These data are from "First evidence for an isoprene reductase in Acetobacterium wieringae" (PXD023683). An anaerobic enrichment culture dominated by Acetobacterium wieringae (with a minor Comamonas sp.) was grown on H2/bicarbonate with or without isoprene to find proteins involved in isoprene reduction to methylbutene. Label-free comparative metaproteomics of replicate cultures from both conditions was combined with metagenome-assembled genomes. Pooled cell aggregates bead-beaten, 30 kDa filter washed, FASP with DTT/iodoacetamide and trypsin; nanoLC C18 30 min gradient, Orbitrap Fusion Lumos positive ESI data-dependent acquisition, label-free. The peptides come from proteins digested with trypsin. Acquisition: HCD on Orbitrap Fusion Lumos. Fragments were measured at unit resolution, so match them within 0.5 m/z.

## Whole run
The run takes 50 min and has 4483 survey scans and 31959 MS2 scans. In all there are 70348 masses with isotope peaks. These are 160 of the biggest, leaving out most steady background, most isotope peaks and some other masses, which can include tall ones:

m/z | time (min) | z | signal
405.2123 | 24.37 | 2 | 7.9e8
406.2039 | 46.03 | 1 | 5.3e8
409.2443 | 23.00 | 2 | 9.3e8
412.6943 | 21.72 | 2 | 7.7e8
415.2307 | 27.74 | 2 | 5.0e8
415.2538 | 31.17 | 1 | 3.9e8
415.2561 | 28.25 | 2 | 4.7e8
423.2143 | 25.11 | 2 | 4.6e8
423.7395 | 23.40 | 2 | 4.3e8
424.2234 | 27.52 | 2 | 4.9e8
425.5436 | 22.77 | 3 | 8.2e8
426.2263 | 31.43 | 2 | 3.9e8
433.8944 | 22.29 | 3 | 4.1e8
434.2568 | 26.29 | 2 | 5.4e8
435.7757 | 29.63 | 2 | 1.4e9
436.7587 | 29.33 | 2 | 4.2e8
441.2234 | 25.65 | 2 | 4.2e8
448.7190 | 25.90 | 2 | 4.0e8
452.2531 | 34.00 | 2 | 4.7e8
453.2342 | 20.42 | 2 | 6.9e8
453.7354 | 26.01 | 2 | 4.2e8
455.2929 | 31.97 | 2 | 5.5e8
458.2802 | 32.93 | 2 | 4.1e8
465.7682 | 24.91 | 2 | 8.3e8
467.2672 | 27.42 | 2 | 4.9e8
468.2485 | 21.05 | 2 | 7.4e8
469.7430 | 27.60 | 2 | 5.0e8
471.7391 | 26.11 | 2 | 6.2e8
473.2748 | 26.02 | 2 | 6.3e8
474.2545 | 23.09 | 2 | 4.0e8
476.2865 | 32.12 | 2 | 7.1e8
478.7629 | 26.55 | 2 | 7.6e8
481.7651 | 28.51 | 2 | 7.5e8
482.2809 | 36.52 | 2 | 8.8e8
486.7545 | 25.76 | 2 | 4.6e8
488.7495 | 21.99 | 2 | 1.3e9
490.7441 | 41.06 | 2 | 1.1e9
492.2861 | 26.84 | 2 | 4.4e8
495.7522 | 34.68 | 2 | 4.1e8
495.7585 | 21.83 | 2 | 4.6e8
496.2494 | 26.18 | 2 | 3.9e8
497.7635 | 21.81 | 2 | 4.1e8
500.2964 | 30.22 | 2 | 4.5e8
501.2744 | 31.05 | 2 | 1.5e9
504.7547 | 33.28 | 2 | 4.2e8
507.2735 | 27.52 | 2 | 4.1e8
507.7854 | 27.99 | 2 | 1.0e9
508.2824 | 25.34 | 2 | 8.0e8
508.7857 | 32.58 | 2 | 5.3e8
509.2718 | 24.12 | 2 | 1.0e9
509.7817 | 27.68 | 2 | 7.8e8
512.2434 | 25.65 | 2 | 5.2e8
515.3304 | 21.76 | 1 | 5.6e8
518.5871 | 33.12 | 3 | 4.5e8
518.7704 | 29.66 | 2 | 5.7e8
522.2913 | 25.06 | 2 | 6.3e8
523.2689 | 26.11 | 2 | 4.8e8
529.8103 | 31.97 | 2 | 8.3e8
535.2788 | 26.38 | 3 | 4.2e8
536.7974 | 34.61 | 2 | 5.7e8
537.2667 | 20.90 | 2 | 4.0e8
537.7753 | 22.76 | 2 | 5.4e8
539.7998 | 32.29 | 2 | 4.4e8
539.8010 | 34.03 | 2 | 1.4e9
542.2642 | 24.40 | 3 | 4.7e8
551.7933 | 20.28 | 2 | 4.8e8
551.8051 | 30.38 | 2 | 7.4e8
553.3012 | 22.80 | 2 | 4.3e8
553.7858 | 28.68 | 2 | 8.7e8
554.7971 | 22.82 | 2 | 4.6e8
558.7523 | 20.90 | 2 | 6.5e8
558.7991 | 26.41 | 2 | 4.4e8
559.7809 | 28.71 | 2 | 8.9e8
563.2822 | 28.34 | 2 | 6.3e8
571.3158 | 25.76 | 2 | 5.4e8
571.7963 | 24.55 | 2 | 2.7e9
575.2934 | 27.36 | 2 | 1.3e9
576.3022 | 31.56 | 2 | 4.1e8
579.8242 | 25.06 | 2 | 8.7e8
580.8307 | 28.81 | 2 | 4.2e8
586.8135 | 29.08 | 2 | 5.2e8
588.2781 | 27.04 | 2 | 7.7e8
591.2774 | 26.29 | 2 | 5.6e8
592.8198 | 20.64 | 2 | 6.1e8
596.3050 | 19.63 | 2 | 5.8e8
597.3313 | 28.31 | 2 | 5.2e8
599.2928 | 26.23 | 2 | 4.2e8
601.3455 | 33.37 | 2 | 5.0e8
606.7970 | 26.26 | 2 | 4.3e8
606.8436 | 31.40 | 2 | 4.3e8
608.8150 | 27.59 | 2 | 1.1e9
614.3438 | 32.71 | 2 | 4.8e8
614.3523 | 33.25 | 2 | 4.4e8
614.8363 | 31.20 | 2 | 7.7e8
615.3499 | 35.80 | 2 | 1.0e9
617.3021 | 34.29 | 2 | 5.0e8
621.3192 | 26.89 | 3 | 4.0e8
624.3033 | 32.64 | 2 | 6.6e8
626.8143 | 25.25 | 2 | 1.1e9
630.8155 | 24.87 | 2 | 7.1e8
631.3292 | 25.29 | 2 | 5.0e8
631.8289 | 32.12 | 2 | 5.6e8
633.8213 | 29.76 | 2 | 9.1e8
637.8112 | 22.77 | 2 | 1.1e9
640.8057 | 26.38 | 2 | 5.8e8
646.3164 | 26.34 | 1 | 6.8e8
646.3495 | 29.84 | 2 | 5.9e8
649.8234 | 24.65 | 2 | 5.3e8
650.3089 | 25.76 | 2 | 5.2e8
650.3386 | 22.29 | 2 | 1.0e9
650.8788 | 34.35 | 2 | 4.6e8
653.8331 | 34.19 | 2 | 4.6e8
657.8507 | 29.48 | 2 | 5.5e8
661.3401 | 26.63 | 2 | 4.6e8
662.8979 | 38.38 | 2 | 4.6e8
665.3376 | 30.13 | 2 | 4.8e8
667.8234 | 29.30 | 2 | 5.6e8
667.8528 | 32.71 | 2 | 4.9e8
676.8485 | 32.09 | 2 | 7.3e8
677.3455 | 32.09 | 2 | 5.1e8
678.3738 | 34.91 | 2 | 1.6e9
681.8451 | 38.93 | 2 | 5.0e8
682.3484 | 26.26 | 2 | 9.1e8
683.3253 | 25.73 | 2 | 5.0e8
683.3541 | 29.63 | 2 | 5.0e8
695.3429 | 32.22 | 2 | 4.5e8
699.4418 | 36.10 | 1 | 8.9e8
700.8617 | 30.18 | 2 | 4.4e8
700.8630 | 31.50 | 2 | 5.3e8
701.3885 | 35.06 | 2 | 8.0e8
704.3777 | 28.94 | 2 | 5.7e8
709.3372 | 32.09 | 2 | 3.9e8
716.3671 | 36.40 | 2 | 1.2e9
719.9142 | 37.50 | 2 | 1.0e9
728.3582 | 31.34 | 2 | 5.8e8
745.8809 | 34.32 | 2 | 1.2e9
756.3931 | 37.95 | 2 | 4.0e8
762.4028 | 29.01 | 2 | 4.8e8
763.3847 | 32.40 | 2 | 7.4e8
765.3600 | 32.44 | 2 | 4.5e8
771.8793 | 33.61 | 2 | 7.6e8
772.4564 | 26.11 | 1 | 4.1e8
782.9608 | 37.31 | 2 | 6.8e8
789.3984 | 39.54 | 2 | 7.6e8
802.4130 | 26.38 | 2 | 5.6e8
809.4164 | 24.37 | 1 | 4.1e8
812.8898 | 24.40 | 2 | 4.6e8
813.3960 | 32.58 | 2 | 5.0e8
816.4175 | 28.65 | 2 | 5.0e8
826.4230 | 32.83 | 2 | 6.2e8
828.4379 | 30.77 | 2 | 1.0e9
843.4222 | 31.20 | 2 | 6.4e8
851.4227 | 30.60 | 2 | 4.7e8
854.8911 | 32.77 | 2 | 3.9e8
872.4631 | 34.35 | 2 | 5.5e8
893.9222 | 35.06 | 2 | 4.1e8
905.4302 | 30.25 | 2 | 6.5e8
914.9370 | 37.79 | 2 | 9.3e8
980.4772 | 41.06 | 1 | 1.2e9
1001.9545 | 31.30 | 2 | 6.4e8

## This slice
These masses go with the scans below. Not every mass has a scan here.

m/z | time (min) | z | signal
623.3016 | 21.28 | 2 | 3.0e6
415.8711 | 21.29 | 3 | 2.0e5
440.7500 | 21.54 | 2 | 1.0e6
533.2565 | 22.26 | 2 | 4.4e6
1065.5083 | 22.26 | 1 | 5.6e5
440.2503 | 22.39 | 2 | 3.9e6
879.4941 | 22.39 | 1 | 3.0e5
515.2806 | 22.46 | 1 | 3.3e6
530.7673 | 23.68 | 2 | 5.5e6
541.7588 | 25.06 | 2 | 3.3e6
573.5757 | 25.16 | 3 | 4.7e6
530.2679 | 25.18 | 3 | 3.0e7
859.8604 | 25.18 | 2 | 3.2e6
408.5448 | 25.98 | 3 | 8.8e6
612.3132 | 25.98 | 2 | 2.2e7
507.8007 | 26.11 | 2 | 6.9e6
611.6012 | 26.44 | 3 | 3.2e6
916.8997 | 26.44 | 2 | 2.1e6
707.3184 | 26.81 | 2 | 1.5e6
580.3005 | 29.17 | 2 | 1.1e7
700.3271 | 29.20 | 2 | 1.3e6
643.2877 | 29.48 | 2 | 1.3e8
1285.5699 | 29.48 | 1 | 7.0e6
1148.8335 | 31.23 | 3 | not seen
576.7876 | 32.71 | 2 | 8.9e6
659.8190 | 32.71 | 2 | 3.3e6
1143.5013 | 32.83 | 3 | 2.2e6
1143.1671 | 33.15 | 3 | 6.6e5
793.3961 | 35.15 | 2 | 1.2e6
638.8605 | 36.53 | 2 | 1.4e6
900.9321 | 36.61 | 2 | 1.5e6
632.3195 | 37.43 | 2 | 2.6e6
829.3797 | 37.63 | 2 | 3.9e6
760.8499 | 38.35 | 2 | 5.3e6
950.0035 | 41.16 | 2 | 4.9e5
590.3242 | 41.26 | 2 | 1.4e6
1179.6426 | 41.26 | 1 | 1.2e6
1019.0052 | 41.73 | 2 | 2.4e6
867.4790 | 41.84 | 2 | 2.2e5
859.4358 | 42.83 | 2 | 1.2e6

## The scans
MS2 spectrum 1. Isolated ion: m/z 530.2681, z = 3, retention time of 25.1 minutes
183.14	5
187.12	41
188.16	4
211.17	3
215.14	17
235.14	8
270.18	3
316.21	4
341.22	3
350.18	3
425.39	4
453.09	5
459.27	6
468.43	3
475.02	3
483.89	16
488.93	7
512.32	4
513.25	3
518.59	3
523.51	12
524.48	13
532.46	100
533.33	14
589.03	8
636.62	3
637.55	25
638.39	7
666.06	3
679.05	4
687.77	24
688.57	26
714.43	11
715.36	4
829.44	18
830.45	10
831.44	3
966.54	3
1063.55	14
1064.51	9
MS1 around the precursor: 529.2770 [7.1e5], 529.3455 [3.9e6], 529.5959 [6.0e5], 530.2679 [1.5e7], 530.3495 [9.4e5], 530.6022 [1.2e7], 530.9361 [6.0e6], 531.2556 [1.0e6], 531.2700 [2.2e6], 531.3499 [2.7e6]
Ion assignments: -
Sequence: none found

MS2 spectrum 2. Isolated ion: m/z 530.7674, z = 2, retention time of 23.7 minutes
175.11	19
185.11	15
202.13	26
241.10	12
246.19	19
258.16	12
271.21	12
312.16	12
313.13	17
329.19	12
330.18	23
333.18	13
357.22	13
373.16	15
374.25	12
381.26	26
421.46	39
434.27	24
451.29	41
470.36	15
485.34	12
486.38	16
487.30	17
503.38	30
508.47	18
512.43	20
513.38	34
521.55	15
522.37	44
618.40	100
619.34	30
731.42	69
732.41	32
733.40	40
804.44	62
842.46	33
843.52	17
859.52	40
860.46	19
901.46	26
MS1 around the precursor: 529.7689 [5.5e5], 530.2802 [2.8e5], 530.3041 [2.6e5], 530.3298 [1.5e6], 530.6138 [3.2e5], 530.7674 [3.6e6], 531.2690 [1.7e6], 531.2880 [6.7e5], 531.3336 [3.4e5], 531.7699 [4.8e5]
Ion assignments: y2 246.19, y3 374.25, y4 503.38, y5 618.40, y6 731.42, y7 859.52, y8 2+ 487.30, b2 202.13, b3 330.18, y4-H2O 485.34, y7-NH3 842.46, b2-NH3 185.11, b3-H2O 312.16, b3-NH3 313.13, y3-NH3 or y6-H2O 2+ 357.22, y5 isotope 619.34, y6 isotope 732.41, y7-NH3 isotope 843.52, y7 isotope 860.46
Sequence: SNQLDEQVK 0.99

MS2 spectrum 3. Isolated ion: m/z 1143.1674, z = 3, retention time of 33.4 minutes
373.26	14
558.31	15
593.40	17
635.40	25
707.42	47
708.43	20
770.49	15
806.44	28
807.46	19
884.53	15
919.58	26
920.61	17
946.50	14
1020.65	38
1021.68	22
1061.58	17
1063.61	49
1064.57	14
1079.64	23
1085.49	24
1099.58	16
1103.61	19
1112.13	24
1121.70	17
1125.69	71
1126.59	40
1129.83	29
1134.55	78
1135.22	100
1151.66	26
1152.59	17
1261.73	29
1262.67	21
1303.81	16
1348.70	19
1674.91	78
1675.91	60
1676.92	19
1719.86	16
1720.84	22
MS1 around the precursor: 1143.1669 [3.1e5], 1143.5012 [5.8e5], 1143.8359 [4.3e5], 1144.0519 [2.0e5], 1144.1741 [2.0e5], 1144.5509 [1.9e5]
Ion assignments: y5 593.40, y6 707.42, y7 806.44, y8 919.58, y9 1020.65, y10 1151.66, y24 2+ 1348.70, b5 635.40, b8 946.50, b9 1061.58, b11 1303.81, y11-H2O 1261.73, b3-H2O 373.26, y6 isotope 708.43, y7 isotope 807.46, y8 isotope 920.61, y9 isotope 1021.68, y10 isotope 1152.59
Sequence: VYKEDPVDDLEEDGEN(deam)GENQMTLVNSTEKE 0.65; alternatively VYKEDPVDDLEEDGENGEN(deam)QMTLVNSTEKE 0.10

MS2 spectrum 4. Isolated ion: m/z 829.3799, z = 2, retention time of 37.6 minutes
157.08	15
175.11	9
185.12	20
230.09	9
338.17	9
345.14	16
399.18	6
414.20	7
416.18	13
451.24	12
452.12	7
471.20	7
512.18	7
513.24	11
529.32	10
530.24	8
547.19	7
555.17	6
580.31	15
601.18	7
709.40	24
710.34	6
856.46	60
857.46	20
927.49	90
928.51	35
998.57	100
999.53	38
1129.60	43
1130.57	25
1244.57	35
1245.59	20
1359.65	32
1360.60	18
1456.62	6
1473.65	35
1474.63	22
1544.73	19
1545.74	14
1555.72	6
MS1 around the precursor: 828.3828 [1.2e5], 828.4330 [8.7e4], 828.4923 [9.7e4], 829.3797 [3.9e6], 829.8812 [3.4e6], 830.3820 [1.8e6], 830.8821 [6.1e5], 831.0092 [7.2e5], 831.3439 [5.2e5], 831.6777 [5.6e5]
Ion assignments: y1 175.11, y2 338.17, y3 451.24, y4 580.31, y5 709.40, y6 856.46, y7 927.49, y8 998.57, y9 1129.60, y10 1244.57, y11 1359.65, y12 1473.65, y13 1544.73, b2 185.12, b4 414.20, b5 529.32, y12-NH3 1456.62, b5-NH3 512.18, a2 or y1-H2O 157.08, y5 isotope 710.34, y6 isotope 857.46, y7 isotope 928.51, y8 isotope 999.53, y9 isotope 1130.57, y10 isotope 1245.59, y11 isotope 1360.60, y12 isotope 1474.63, y13 isotope 1545.74
Sequence: IANDDMAAFEELYR 0.99

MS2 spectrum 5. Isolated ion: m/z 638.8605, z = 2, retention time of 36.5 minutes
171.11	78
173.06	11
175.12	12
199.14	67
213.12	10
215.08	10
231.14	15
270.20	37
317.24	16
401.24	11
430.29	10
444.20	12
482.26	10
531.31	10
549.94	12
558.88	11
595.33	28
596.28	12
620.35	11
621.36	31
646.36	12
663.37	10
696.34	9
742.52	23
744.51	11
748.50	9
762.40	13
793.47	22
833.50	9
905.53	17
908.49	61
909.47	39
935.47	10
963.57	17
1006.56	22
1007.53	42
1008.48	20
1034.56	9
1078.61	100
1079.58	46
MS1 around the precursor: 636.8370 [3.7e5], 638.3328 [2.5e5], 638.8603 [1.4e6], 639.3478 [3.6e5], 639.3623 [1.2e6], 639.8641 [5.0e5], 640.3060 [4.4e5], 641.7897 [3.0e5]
Ion assignments: y3 317.24, y4 430.29, y5 531.31, y6 646.36, y7 793.47, y8 908.49, y9 1007.53, y10 1078.61, b2 199.14, b3 270.20, a2 171.11, y8 isotope 909.47, y9 isotope 1008.48, y10 isotope 1079.58
Sequence: VVAVDFDTLAVK 0.99

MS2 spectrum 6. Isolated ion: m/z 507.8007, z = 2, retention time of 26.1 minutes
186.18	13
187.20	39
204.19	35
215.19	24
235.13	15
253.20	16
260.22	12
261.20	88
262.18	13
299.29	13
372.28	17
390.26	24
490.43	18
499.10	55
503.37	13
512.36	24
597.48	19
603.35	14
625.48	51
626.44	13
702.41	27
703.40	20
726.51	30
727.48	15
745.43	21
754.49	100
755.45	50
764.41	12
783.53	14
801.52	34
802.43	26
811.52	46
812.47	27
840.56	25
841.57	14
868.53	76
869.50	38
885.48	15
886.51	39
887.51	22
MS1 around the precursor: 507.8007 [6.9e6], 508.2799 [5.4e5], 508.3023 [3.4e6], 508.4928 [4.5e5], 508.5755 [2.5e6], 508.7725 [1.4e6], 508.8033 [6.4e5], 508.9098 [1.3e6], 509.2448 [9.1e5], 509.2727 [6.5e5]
Ion assignments: y2 204.19, y3 261.20, y4 390.26, y5 503.37, y7 745.43, b4 512.36, b5 625.48, b6 754.49, b7 811.52, b8 868.53, y2-H2O 186.18, y4-H2O 372.28, b2-NH3 253.20, a5 597.48, a7 783.53, a8 840.56, prec-H2O 2+ 499.10, b5 isotope 626.44, b6 isotope 755.45, b7 isotope 812.47, b8 isotope 869.50
Sequence: LREILEGGK 0.99

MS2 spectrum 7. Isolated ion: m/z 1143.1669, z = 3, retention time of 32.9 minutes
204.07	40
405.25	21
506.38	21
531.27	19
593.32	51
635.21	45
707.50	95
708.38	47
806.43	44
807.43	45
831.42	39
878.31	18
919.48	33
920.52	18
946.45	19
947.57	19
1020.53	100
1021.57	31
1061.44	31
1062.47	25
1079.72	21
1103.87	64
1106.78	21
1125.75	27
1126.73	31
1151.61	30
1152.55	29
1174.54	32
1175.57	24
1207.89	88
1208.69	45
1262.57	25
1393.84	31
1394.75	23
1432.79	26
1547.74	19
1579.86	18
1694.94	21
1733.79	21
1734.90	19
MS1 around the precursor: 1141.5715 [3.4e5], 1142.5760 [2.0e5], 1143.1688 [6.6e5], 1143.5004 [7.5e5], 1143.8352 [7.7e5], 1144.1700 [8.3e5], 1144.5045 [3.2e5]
Ion assignments: y3 405.25, y4 506.38, y5 593.32, y6 707.50, y7 806.43, y8 919.48, y9 1020.53, y10 1151.61, y12 1393.84, y14 1579.86, y15 1694.94, b5 635.21, b7 831.42, b8 946.45, b9 1061.44, b9 2+ 531.27, b10 1174.54, b12 1432.79, b13 1547.74, b15 1733.79, y11-NH3 1262.57, y6 isotope 708.38, y8 isotope 920.52, y9 isotope 1021.57, b9 isotope 1062.47, b10 isotope 1175.57, y12 isotope 1394.75, b15 isotope 1734.90
Sequence: VYKEDPVDDLEEDGEN(deam)GENQMTLVNSTEKE 0.65; alternatively VYKEDPVDDLEEDGENGEN(deam)QMTLVNSTEKE 0.10; alternatively VYKEDPVDDLEEDGENGENQMTLVN(deam)STEKE 0.10

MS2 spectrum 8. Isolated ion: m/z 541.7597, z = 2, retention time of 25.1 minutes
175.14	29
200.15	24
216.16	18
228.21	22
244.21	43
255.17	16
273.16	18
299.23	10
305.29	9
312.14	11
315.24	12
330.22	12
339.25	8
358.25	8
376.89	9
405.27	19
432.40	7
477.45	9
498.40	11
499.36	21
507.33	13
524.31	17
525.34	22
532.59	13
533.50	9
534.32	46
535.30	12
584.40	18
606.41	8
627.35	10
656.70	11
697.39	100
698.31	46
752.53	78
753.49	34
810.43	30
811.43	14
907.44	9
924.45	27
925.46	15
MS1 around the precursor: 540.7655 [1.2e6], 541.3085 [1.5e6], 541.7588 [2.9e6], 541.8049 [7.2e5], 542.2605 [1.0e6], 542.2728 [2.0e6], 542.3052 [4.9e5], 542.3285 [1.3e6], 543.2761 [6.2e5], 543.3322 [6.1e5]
Ion assignments: y1 175.14, y3 405.27, y4 534.32, y5 697.39, y6 810.43, y7 924.45, b3 273.16, y7-NH3 907.44, b3-H2O 255.17, a4 358.25, y4 isotope 535.30, y5 isotope 698.31, y6 isotope 811.43, y7 isotope 925.46
Sequence: GTNLYETER 0.95

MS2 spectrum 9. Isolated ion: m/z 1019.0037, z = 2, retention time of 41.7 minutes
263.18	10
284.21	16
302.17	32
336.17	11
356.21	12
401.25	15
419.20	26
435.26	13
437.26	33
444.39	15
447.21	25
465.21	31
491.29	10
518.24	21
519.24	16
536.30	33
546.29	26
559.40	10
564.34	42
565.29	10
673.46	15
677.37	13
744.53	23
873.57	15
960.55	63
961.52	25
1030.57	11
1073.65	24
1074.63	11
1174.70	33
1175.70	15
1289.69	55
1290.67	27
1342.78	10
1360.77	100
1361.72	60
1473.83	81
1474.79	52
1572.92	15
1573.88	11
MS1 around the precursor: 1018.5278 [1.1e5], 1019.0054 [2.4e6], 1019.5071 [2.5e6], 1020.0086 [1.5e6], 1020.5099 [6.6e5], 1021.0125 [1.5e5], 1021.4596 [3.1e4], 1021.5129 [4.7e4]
Ion assignments: y4 444.39, y5 559.40, y6 673.46, y7 744.53, y8 873.57, y9 960.55, y10 1073.65, y11 1174.70, y12 1289.69, y13 1360.77, y14 1473.83, y15 1572.92, b3 302.17, b4 465.21, b5 564.34, b6 677.37, y13-H2O 1342.78, b3-H2O 284.21, b4-H2O 447.21, b5-H2O 546.29, a4 437.26, a5 536.30, b5 isotope 565.29, y9 isotope 961.52, y10 isotope 1074.63, y11 isotope 1175.70, y12 isotope 1290.67, y13 isotope 1361.72, y14 isotope 1474.79, y15 isotope 1573.88
Sequence: EGDYVIADTISEANDLLAK 0.99

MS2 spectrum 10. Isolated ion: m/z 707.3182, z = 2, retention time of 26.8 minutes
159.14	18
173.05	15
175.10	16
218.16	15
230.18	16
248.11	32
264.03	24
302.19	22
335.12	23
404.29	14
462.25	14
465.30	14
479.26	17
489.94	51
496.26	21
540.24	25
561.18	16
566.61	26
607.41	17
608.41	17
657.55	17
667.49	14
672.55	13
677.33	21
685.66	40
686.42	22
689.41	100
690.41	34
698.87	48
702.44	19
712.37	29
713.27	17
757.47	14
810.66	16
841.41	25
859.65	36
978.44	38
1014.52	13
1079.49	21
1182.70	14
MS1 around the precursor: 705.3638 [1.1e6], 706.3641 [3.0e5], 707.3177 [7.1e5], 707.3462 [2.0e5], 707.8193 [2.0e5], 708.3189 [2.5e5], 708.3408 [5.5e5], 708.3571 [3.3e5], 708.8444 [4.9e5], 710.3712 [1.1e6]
Ion assignments: y2 248.11, y4 496.26, y6 712.37, y7 841.41, y8 978.44, y8 2+ 489.94, y9 1079.49, y9 2+ 540.24, y11 2+ 657.55, b2 264.03, b3 335.12, y2-H2O 230.18, y4-NH3 479.26, y6 isotope 713.27
Sequence: (carb)-GYATHESETFTK 0.85

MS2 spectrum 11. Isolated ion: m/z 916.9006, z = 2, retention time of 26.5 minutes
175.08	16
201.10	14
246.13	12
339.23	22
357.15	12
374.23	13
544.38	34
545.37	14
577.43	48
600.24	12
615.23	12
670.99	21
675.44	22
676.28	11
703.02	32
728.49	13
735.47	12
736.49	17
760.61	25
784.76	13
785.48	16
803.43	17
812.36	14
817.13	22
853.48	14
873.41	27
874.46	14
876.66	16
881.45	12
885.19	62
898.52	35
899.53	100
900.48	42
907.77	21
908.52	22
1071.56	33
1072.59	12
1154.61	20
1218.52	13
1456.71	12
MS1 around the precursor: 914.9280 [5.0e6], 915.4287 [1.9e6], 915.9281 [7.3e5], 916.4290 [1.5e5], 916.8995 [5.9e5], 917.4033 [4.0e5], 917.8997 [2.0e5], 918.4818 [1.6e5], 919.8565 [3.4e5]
Ion assignments: y1 175.08, y2 246.13, y3 374.23, y5 544.38, y6 675.44, y7 812.36, y8 899.53, y10 1071.56, y11 1218.52, y13 2+ 703.02, y14 2+ 760.61, y15 2+ 817.13, b2 201.10, b6 615.23, y3-NH3 357.15, y8-H2O or y16 2+ 881.45, prec-H2O 2+ 907.77, y5 isotope 545.37, y6 isotope 676.28, y8 isotope 900.48, y10 isotope 1072.59
Sequence: AEIDGEM(ox)GDSHMGLQAR 0.99

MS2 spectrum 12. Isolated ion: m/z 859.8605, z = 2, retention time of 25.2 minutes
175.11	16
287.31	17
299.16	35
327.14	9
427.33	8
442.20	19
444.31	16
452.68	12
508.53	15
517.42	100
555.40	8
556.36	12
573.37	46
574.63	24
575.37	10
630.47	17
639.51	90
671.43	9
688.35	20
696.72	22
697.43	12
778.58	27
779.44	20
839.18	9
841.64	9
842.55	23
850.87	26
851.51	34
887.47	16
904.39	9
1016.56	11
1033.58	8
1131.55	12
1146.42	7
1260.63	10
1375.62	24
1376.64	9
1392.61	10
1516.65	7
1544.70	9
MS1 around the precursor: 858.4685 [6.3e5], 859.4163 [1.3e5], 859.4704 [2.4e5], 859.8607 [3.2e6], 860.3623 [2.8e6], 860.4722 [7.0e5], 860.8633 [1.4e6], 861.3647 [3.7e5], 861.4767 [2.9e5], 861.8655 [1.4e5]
Ion assignments: y1 175.11, y3 444.31, y4 573.37, y5 688.35, y7 904.39, y7 2+ 452.68, y8 1033.58, y8 2+ 517.42, y9 2+ 574.63, y10 2+ 639.51, y11 1392.61, y11 2+ 696.72, y12 2+ 778.58, b2 327.14, b3 442.20, b9 1146.42, b12 1544.70, y3-NH3 427.33, y4-H2O 555.40, y4-NH3 556.36, y5-NH3 671.43, y7-NH3 887.47, y8-NH3 1016.56, y9-NH3 1131.55, y10-NH3 1260.63, y10-H2O 2+ 630.47, y11-NH3 1375.62, a2 299.16, a12 1516.65, prec-H2O 2+ 850.87, y11-NH3 isotope 1376.64
Sequence: YYDEDESEDERLR 0.99

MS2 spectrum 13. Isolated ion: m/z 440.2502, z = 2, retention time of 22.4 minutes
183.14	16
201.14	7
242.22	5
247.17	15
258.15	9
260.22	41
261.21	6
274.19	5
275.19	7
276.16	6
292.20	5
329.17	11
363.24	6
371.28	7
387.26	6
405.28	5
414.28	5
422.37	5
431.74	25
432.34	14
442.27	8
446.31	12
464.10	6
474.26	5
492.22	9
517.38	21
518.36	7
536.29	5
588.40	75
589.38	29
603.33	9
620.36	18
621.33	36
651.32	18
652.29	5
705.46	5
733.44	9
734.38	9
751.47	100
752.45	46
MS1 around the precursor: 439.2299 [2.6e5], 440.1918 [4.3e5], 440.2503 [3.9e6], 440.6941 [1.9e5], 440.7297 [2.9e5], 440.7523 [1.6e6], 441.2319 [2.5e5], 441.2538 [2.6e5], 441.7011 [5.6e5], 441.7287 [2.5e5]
Ion assignments: y2 260.22, y4 446.31, y5 517.38, y6 588.40, y7 751.47, b2 292.20, b3 363.24, b6 620.36, b7 733.44, y2-H2O 242.22, y3-H2O 371.28, b2-H2O 274.19, b2-NH3 275.19, b5-NH3 474.26, b6-NH3 603.33, a7 705.46, y5 isotope 518.36, y6 isotope 589.38, y7 isotope 752.45
Sequence: KYAAGELK 0.99

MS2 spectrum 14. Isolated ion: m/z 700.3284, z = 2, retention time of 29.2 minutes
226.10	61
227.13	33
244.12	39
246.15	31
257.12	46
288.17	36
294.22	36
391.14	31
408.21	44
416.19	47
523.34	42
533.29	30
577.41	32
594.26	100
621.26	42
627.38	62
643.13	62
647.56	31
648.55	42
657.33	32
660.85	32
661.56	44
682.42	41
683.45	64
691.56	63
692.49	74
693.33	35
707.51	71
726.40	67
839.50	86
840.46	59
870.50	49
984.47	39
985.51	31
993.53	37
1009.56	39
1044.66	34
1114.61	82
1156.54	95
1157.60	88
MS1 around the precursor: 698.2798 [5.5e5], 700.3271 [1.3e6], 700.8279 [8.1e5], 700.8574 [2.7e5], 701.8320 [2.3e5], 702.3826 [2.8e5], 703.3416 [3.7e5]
Ion assignments: y2 294.22, y3 408.21, y4 523.34, y5 594.26, y6 707.51, y7 870.50, y8 984.47, y10 1156.54, b2 244.12, b4 416.19, b2-H2O 226.10, prec-H2O 2+ 691.56, y10 isotope 1157.60
Sequence: DKGDNYIADNFK 0.99

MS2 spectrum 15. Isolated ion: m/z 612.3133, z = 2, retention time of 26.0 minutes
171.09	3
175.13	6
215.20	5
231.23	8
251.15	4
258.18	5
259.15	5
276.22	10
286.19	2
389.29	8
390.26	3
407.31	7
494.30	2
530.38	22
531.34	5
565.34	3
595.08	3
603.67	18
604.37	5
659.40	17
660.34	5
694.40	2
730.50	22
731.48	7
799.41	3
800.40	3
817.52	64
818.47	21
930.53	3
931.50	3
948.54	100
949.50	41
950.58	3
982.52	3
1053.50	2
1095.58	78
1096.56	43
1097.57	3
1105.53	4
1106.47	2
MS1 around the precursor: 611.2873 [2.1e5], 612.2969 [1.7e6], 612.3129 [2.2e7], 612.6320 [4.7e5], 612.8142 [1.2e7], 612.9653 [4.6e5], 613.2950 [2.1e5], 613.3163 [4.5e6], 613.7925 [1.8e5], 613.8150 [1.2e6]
Ion assignments: y1 175.13, y5 530.38, y6 659.40, y7 730.50, y8 817.52, y9 948.54, y10 1095.58, b2 276.22, b3 407.31, b4 494.30, b5 565.34, b6 694.40, y2-NH3 286.19, y8-H2O 799.41, y9-H2O 930.53, y9-NH3 931.50, b2-H2O 258.18, b3-H2O 389.29, prec-H2O 2+ 603.67, y5 isotope 531.34, y6 isotope 660.34, y7 isotope 731.48, y8 isotope 818.47, y9 isotope 949.50, y10 isotope 1096.56
Sequence: KFMSAEGGLQR 0.99

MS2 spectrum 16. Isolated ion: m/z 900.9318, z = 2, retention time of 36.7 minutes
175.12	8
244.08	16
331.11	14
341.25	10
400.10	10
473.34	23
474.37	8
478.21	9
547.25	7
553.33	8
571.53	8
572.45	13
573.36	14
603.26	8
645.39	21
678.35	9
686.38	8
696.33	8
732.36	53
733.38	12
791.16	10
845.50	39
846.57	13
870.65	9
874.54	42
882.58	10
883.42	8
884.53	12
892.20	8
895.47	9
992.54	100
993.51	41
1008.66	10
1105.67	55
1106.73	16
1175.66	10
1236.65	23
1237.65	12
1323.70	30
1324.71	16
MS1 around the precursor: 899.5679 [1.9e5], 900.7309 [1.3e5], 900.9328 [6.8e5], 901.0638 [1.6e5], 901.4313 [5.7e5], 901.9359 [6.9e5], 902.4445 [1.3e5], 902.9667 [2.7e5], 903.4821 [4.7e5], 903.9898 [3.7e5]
Ion assignments: y1 175.12, y5 473.34, y7 645.39, y8 732.36, y9 845.50, y10 992.54, y11 1105.67, y11 2+ 553.33, y12 1236.65, y13 1323.70, b4 478.21, b6 696.33, b3-H2O 331.11, b5-H2O 547.25, b6-H2O 678.35, prec-H2O 2+ 892.20, y5 isotope 474.37, y8 isotope 733.38, y9 isotope 846.57, y10 isotope 993.51, y11 isotope 1106.73, y12 isotope 1237.65, y13 isotope 1324.71
Sequence: FSNESMIFISGDAGAVR 0.99

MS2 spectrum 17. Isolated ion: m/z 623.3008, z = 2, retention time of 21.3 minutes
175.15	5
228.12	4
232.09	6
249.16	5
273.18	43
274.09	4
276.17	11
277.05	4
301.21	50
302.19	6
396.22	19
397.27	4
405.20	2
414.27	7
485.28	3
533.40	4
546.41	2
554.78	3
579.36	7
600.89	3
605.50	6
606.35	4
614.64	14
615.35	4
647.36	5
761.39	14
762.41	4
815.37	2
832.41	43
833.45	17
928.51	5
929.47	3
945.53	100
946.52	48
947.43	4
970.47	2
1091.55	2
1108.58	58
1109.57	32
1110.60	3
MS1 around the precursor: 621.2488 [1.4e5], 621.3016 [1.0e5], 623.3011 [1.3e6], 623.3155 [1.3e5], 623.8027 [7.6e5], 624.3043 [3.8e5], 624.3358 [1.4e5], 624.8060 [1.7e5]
Ion assignments: y1 175.15, y2 276.17, y3 405.20, y4 533.40, y5 647.36, y6 761.39, y7 832.41, y8 945.53, y9 1108.58, y9 2+ 554.78, b2 301.21, b3 414.27, b4 485.28, b8 970.47, y7-NH3 815.37, y8-NH3 928.51, y9-NH3 1091.55, b3-H2O 396.22, a2 273.18, prec-H2O 2+ 614.64, b3-H2O isotope 397.27, y6 isotope 762.41, y7 isotope 833.45, y8-NH3 isotope 929.47, y8 isotope 946.52, y9 isotope 1109.57
Sequence: HYLANNQETR 0.99

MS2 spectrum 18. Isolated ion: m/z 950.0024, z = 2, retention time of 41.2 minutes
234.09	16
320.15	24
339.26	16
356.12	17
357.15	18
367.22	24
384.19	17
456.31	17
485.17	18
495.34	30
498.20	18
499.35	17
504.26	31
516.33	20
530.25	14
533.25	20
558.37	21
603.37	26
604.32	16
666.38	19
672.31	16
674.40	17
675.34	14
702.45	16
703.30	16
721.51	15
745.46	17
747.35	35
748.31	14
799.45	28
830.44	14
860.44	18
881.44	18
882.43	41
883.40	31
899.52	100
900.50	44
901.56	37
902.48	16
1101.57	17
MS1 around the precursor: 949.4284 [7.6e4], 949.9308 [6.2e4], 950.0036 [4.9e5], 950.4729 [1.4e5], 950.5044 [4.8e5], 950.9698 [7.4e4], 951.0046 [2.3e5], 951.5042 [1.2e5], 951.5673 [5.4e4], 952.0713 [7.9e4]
Ion assignments: y2 234.09, y5 533.25, y9 899.52, b3 320.15, b5 504.26, b6 603.37, b7 702.45, y5-NH3 516.33, y7-NH3 672.31, y9-H2O 881.44, y9-NH3 882.43, a7 674.40, a8 745.46, y9 isotope 900.50
Sequence: FGDLAVVAAGVPLGVQGNTN 0.90

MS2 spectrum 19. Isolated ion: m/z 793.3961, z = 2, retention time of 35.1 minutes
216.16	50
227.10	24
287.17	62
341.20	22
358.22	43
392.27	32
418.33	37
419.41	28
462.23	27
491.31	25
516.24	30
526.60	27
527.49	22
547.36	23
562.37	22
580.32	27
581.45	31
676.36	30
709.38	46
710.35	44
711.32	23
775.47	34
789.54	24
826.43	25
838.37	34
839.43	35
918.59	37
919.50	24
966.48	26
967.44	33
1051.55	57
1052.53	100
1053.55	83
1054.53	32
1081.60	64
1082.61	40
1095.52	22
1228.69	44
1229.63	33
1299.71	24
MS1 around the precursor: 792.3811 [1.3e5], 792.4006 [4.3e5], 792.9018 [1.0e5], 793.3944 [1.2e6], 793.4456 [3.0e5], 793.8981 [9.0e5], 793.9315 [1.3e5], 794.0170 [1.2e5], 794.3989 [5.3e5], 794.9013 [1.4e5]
Ion assignments: y4 392.27, y5 491.31, y6 562.37, y7 676.36, y8 789.54, y9 918.59, y10 1081.60, y11 1228.69, y12 1299.71, b2 216.16, b3 287.17, b4 358.22, b10 1095.52, b4-NH3 341.20, y9 isotope 919.50, y10 isotope 1082.61, y11 isotope 1229.63
Sequence: TNAAFYELNAVTSGK 0.99

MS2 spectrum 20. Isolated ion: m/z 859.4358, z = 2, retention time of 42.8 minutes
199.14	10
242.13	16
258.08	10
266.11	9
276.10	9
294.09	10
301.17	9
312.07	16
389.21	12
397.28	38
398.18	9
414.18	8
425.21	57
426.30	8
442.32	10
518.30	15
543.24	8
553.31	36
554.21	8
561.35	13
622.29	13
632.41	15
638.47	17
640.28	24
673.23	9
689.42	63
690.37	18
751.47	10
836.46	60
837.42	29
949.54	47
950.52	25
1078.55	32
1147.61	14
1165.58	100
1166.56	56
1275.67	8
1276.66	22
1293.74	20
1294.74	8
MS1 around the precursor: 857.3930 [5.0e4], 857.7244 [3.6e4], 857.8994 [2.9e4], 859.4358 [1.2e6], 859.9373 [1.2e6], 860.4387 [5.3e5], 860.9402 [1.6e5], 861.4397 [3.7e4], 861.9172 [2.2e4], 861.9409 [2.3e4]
Ion assignments: y2 276.10, y3 389.21, y4 518.30, y5 632.41, y6 689.42, y7 836.46, y8 949.54, y9 1078.55, y10 1165.58, y11 1293.74, b2 199.14, b3 312.07, b4 425.21, b5 553.31, b6 640.28, y2-H2O 258.08, y10-H2O 1147.61, y11-H2O 1275.67, y11-NH3 1276.66, y11-H2O 2+ 638.47, b3-H2O 294.09, b6-H2O 622.29, a4 397.28, b7-H2O or y13-H2O 2+ 751.47, b4 isotope 426.30, b5 isotope 554.21, y6 isotope 690.37, y7 isotope 837.42, y8 isotope 950.52, y10 isotope 1166.56, y11 isotope 1294.74
Sequence: (pyro)-QSLLQSELFGNELEK 0.99

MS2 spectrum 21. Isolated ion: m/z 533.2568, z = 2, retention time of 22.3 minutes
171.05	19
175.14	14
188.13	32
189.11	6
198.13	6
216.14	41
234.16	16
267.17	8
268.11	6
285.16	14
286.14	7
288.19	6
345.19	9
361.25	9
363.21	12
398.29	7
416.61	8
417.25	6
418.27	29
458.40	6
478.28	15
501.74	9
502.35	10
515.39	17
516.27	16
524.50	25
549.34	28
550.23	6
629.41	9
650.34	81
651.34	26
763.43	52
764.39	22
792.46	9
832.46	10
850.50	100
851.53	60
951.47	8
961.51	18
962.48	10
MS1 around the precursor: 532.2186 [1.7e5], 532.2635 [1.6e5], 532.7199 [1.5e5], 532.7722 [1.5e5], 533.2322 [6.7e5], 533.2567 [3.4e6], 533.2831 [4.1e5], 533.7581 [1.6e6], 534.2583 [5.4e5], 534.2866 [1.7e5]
Ion assignments: y2 234.16, y3 363.21, y4 478.28, y5 549.34, y6 650.34, y7 763.43, y8 850.50, y9 951.47, b2 216.14, y3-H2O 345.19, b2-H2O 198.13, b3-H2O 285.16, b4-H2O 398.29, a2 188.13, b8 or y8-H2O 832.46, prec-H2O 2+ 524.50, y5 isotope 550.23, y6 isotope 651.34, y7 isotope 764.39, y8 isotope 851.53
Sequence: NTSLTADESK 0.99

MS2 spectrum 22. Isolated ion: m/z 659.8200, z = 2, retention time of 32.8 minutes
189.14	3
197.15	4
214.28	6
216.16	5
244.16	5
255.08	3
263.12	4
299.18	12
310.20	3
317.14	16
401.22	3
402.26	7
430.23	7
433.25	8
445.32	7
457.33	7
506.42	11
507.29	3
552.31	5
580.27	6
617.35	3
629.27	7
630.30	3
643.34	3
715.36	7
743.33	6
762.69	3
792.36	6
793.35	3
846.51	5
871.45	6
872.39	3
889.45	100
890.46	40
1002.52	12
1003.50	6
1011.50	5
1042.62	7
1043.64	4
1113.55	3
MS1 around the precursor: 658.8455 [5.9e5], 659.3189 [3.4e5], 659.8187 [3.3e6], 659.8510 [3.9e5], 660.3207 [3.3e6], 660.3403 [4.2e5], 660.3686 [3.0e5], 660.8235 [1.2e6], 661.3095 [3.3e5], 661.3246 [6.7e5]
Ion assignments: y2 310.20, y3 457.33, y5 629.27, y6 792.36, y7 889.45, y7 2+ 445.32, y8 1002.52, b2 189.14, b3 317.14, b4 430.23, y7-H2O 871.45, y9-NH3 1113.55, b3-H2O 299.18, a4 402.26, y5 isotope 630.30, y6 isotope 793.35, y7 isotope 890.46, y8 isotope 1003.50
Sequence: TSQIPYGDFYK 0.99

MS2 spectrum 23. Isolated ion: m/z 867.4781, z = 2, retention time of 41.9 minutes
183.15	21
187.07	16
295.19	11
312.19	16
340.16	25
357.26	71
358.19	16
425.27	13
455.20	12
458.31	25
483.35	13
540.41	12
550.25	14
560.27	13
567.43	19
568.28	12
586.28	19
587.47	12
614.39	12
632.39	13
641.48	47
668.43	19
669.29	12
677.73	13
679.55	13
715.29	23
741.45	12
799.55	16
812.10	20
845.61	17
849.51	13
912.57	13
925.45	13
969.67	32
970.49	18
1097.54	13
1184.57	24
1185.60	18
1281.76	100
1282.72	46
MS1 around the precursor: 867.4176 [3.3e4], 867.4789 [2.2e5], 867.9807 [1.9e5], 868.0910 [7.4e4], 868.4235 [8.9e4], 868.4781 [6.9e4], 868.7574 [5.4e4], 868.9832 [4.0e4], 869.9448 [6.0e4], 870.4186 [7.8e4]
Ion assignments: y3 357.26, y5 567.43, y6 668.43, y7 799.55, y8 912.57, y9 969.67, y10 1097.54, y11 1184.57, y12 1281.76, y12 2+ 641.48, y15 2+ 812.10, b3 340.16, b5 550.25, y10-H2O 2+ 540.41, y12-H2O 2+ 632.39, a3 312.19, a4 425.27, y3 isotope 358.19, y9 isotope 970.49, y11 isotope 1185.60, y12 isotope 1282.72
Sequence: (pyro)-QEVLPSQGLMTPIPIK 0.99

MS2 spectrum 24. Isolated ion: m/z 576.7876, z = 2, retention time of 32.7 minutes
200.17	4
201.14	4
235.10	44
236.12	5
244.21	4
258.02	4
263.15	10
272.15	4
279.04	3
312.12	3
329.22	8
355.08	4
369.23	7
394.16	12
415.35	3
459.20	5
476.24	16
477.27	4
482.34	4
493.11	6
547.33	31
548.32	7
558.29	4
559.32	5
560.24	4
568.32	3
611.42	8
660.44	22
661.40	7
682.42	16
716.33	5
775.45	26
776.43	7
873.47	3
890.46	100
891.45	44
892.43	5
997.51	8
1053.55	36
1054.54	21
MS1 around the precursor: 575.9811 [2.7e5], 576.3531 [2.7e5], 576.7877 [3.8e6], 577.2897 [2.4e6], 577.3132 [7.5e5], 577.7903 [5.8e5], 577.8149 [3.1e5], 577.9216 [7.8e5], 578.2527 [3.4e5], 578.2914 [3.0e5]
Ion assignments: y2 272.15, y3 329.22, y4 476.24, y5 547.33, y6 660.44, y7 775.45, y8 890.46, y9 1053.55, b2 263.15, b4 493.11, y3-NH3 312.12, y4-NH3 459.20, y8-NH3 873.47, a2 235.10, y4 isotope 477.27, y5 isotope 548.32, y6 isotope 661.40, y7 isotope 776.43, y8 isotope 891.45, y9 isotope 1054.54
Sequence: VYDDIAFGPR 0.99

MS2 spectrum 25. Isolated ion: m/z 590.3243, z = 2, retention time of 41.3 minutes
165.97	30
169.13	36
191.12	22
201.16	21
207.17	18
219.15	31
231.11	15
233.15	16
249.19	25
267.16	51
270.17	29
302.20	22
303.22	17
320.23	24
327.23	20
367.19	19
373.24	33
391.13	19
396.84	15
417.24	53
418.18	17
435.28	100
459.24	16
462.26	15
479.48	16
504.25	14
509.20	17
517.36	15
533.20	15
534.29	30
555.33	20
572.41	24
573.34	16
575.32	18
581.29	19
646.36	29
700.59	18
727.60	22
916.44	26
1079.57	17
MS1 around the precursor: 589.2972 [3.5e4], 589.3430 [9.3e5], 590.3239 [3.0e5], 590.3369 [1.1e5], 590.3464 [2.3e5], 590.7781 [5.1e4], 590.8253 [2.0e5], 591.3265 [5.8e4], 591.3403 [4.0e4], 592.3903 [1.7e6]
Ion assignments: y1 165.97, y2 267.16, y4 435.28, y5 534.29, b2 219.15, b3 320.23, b4 391.13, b5 504.25, b6 575.32, b7 646.36, y2-H2O 249.19, y4-H2O 417.24, b2-H2O 201.16, b3-H2O 302.20, b4-H2O 373.24, a2 191.12, prec-H2O 2+ 581.29, y4-H2O isotope 418.18
Sequence: AFTAIAAVPATF 0.99

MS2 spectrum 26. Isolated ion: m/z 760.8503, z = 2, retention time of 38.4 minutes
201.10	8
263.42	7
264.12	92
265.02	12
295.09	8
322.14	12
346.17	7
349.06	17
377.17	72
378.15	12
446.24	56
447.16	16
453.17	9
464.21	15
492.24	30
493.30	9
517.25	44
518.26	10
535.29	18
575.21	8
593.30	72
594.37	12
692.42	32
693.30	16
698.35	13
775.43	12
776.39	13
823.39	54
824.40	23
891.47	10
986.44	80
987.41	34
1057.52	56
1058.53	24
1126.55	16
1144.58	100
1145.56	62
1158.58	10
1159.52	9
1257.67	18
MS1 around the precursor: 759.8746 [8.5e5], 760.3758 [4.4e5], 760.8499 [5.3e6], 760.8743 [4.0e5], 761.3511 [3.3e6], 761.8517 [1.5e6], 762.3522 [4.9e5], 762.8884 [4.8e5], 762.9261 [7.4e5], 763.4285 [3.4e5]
Ion assignments: y4 492.24, y5 593.30, y6 692.42, y7 823.39, y8 986.44, y9 1057.52, y10 1144.58, y11 1257.67, b2 264.12, b4 464.21, b5 535.29, b6 698.35, y5-H2O 575.21, b4-H2O 446.24, b5-H2O 517.25, a3 349.06, b3 or y3 377.17, b10-H2O or y10-H2O 1126.55, b4-H2O isotope 447.16, y4 isotope 493.30, b5-H2O isotope 518.26, y5 isotope 594.37, y6 isotope 693.30, y7 isotope 824.40, y8 isotope 987.41, y9 isotope 1058.53, y10 isotope 1145.56
Sequence: (carb)-GYLSAYMVTDTEK 0.85

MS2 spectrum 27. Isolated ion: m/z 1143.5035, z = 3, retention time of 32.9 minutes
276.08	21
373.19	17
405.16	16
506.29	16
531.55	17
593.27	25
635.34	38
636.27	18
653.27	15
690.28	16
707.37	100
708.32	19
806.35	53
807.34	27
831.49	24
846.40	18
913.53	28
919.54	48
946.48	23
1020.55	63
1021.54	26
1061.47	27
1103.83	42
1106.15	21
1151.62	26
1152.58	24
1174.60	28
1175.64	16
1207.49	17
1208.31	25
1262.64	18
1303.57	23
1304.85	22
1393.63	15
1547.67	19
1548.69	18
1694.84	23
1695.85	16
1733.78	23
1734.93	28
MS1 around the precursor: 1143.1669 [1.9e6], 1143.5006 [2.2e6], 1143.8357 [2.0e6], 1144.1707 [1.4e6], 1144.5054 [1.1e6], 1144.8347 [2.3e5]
Ion assignments: y2 276.08, y3 405.16, y4 506.29, y5 593.27, y6 707.37, y7 806.35, y8 919.54, y9 1020.55, y10 1151.62, y12 1393.63, y15 1694.84, b5 635.34, b7 831.49, b8 946.48, b9 1061.47, b9 2+ 531.55, b10 1174.60, b11 1303.57, b13 1547.67, b15 1733.78, y6-NH3 690.28, y11-NH3 1262.64, b3-H2O 373.19, b5 isotope 636.27, y6 isotope 708.32, y7 isotope 807.34, y9 isotope 1021.54, b10 isotope 1175.64, b13 isotope 1548.69, y15 isotope 1695.85, b15 isotope 1734.93
Sequence: VYKEDPVDDLEEDGEN(deam)GENQMTLVNSTEKE picked at isotope +1 0.75; alternatively VYKEDPVDDLEEDGENGENQMTLVNSTEKE picked at isotope +2 0.10

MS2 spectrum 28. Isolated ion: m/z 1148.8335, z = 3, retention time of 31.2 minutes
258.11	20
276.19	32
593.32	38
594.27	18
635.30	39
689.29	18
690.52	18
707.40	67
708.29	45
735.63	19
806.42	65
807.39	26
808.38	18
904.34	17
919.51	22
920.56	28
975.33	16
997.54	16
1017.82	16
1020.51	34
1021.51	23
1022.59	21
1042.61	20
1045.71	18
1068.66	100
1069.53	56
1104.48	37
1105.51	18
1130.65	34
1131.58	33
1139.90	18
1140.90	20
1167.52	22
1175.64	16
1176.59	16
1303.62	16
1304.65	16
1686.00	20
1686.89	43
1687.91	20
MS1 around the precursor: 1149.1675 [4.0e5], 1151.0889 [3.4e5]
Ion assignments: y2 276.19, y5 593.32, y6 707.40, y7 806.42, y8 919.51, y9 1020.51, y10 1167.52, y16 2+ 920.56, b5 635.30, b11 1303.62, b18 2+ 1017.82, y2-H2O 258.11, y6-H2O 689.29, y18-H2O 2+ 997.54, y5 isotope 594.27, y7 isotope 807.39, y9 isotope 1021.51, b11 isotope 1304.65
Sequence: VYKEDPVDDLEEDGEN(deam)GENQM(ox)TLVNSTEKE picked at isotope +1 0.80; alternatively VYKEDPVDDLEEDGENGEN(deam)QM(ox)TLVNSTEKE picked at isotope +1 0.10

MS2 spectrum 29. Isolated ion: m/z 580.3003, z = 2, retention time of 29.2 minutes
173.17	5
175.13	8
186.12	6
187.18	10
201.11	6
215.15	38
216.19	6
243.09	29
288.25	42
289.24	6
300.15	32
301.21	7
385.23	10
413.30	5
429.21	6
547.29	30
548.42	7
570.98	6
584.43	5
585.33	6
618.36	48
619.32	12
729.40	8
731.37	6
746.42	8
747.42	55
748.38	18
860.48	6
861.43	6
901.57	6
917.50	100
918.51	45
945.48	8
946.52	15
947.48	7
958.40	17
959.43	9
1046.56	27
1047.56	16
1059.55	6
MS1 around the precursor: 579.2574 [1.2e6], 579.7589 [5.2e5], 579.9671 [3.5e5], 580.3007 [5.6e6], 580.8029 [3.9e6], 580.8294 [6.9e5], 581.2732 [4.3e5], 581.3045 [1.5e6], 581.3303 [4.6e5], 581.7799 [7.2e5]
Ion assignments: y1 175.13, y2 288.25, y5 547.29, y6 618.36, y7 747.42, y8 860.48, y9 917.50, y10 1046.56, b2 243.09, b3 300.15, b4 413.30, a2 215.15, a6 585.33, a4 or y3-H2O 385.23, y7-H2O or a8 729.40, y5 isotope 548.42, y6 isotope 619.32, y7 isotope 748.38, y9 isotope 918.51, y10 isotope 1047.56
Sequence: IEGLEAGSDIR 0.99

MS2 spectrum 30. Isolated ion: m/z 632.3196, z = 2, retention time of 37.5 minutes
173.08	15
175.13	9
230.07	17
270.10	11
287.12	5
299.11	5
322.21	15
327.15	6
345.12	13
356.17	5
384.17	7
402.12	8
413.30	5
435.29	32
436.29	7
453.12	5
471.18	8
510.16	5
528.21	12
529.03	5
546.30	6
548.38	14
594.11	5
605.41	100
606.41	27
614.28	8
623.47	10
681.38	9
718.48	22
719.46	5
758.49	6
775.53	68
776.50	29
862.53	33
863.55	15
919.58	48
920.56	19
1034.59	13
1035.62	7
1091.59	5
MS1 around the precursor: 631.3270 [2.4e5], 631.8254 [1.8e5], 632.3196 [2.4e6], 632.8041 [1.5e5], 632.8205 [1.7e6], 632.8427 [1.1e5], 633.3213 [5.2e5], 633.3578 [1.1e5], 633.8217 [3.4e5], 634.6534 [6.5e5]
Ion assignments: y1 175.13, y2 322.21, y3 435.29, y4 548.38, y5 605.41, y6 718.48, y7 775.53, y8 862.53, y9 919.58, y10 1034.59, y11 1091.59, b2 173.08, b3 230.07, b4 345.12, b5 402.12, y7-NH3 758.49, b4-H2O 327.15, b5-H2O 384.17, b6-H2O 471.18, b7-H2O 528.21, prec-H2O 2+ 623.47, y3 isotope 436.29, b7-H2O isotope 529.03, y5 isotope 606.41, y6 isotope 719.46, y7 isotope 776.50, y8 isotope 863.55, y9 isotope 920.56, y10 isotope 1035.62
Sequence: DGGDGSGIGIIFR 0.99

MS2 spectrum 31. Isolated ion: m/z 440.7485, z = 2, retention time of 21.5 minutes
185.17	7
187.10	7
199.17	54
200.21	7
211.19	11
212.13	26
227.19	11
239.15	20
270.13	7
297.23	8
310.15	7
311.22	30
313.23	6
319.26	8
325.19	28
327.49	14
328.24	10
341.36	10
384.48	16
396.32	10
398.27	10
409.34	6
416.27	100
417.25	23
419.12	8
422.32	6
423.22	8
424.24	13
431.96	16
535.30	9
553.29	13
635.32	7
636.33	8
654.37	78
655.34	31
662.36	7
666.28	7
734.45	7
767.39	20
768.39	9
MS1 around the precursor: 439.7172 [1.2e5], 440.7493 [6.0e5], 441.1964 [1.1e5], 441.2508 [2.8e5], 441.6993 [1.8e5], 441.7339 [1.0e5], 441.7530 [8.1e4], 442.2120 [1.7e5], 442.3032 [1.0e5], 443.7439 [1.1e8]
Ion assignments: y3 319.26, y4 416.27, y5 553.29, y6 654.37, y7 767.39, y7 2+ 384.48, b2 227.19, b3 328.24, b7 734.45, y4-H2O 398.27, y5-H2O 535.30, y6-H2O 636.33, a2 199.17, prec-H2O 2+ 431.96, y4 isotope 417.25, y6 isotope 655.34, y7 isotope 768.39
Sequence: LITHPGDK 0.98

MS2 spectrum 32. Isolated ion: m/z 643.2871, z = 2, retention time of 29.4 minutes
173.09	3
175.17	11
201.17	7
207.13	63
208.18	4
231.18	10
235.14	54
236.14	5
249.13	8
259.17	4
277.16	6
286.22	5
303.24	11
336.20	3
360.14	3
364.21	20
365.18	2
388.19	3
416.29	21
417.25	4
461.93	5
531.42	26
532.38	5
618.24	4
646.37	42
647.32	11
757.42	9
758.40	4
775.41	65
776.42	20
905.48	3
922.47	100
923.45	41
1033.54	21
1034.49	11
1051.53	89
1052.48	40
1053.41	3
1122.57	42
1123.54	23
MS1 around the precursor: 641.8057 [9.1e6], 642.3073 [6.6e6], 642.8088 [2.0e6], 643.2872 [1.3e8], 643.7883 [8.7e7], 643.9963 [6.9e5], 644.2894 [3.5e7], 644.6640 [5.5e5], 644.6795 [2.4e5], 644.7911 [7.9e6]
Ion assignments: y1 175.17, y2 303.24, y3 416.29, y4 531.42, y5 646.37, y6 775.41, y6 2+ 388.19, y7 922.47, y7 2+ 461.93, y8 1051.53, y9 1122.57, b2 235.14, b3 364.21, y2-NH3 286.22, y6-H2O 757.42, y7-NH3 905.48, y8-H2O 1033.54, a2 207.13, a3 336.20, b3 isotope 365.18, y3 isotope 417.25, y4 isotope 532.38, y5 isotope 647.32, y6 isotope 776.42, y7 isotope 923.45, y8 isotope 1052.48, y9 isotope 1123.54
Sequence: YAEFEDDIQR 0.99

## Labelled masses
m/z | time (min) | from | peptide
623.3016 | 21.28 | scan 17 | HYLANNQETR
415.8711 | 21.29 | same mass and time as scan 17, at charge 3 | HYLANNQETR
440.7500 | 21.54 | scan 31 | LITHPGDK
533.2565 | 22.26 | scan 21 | NTSLTADESK
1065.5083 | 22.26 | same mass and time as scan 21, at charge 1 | NTSLTADESK
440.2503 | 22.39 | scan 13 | KYAAGELK
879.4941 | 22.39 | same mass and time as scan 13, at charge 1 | KYAAGELK
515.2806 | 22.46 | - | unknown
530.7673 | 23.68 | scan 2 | SNQLDEQVK
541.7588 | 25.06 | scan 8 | GTNLYETER
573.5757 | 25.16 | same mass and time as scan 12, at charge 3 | YYDEDESEDERLR
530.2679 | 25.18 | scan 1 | unknown
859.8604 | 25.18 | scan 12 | YYDEDESEDERLR
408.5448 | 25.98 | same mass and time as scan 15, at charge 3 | KFMSAEGGLQR
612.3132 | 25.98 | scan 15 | KFMSAEGGLQR
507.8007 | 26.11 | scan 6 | LREILEGGK
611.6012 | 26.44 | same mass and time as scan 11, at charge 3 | AEIDGEM(ox)GDSHMGLQAR
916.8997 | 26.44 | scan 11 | AEIDGEM(ox)GDSHMGLQAR
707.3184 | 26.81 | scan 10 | (carb)-GYATHESETFTK
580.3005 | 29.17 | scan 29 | IEGLEAGSDIR
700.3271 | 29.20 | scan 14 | DKGDNYIADNFK
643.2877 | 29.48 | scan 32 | YAEFEDDIQR
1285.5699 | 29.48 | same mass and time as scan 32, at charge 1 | YAEFEDDIQR
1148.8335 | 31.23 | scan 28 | VYKEDPVDDLEEDGEN(deam)GENQM(ox)TLVNSTEKE picked at isotope +1 (uncertain)
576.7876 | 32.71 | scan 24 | VYDDIAFGPR
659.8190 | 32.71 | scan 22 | TSQIPYGDFYK
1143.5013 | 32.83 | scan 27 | VYKEDPVDDLEEDGEN(deam)GENQMTLVNSTEKE picked at isotope +1 (uncertain)
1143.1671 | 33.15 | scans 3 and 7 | VYKEDPVDDLEEDGEN(deam)GENQMTLVNSTEKE (site uncertain)
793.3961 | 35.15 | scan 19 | TNAAFYELNAVTSGK
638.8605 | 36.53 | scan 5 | VVAVDFDTLAVK
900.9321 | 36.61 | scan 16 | FSNESMIFISGDAGAVR
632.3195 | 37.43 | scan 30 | DGGDGSGIGIIFR
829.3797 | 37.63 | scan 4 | IANDDMAAFEELYR
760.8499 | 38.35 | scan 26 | (carb)-GYLSAYMVTDTEK
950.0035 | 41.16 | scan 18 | FGDLAVVAAGVPLGVQGNTN
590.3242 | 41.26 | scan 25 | AFTAIAAVPATF
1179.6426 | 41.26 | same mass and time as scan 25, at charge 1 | AFTAIAAVPATF
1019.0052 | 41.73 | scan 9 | EGDYVIADTISEANDLLAK
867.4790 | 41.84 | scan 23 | (pyro)-QEVLPSQGLMTPIPIK
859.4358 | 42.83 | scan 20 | (pyro)-QSLLQSELFGNELEK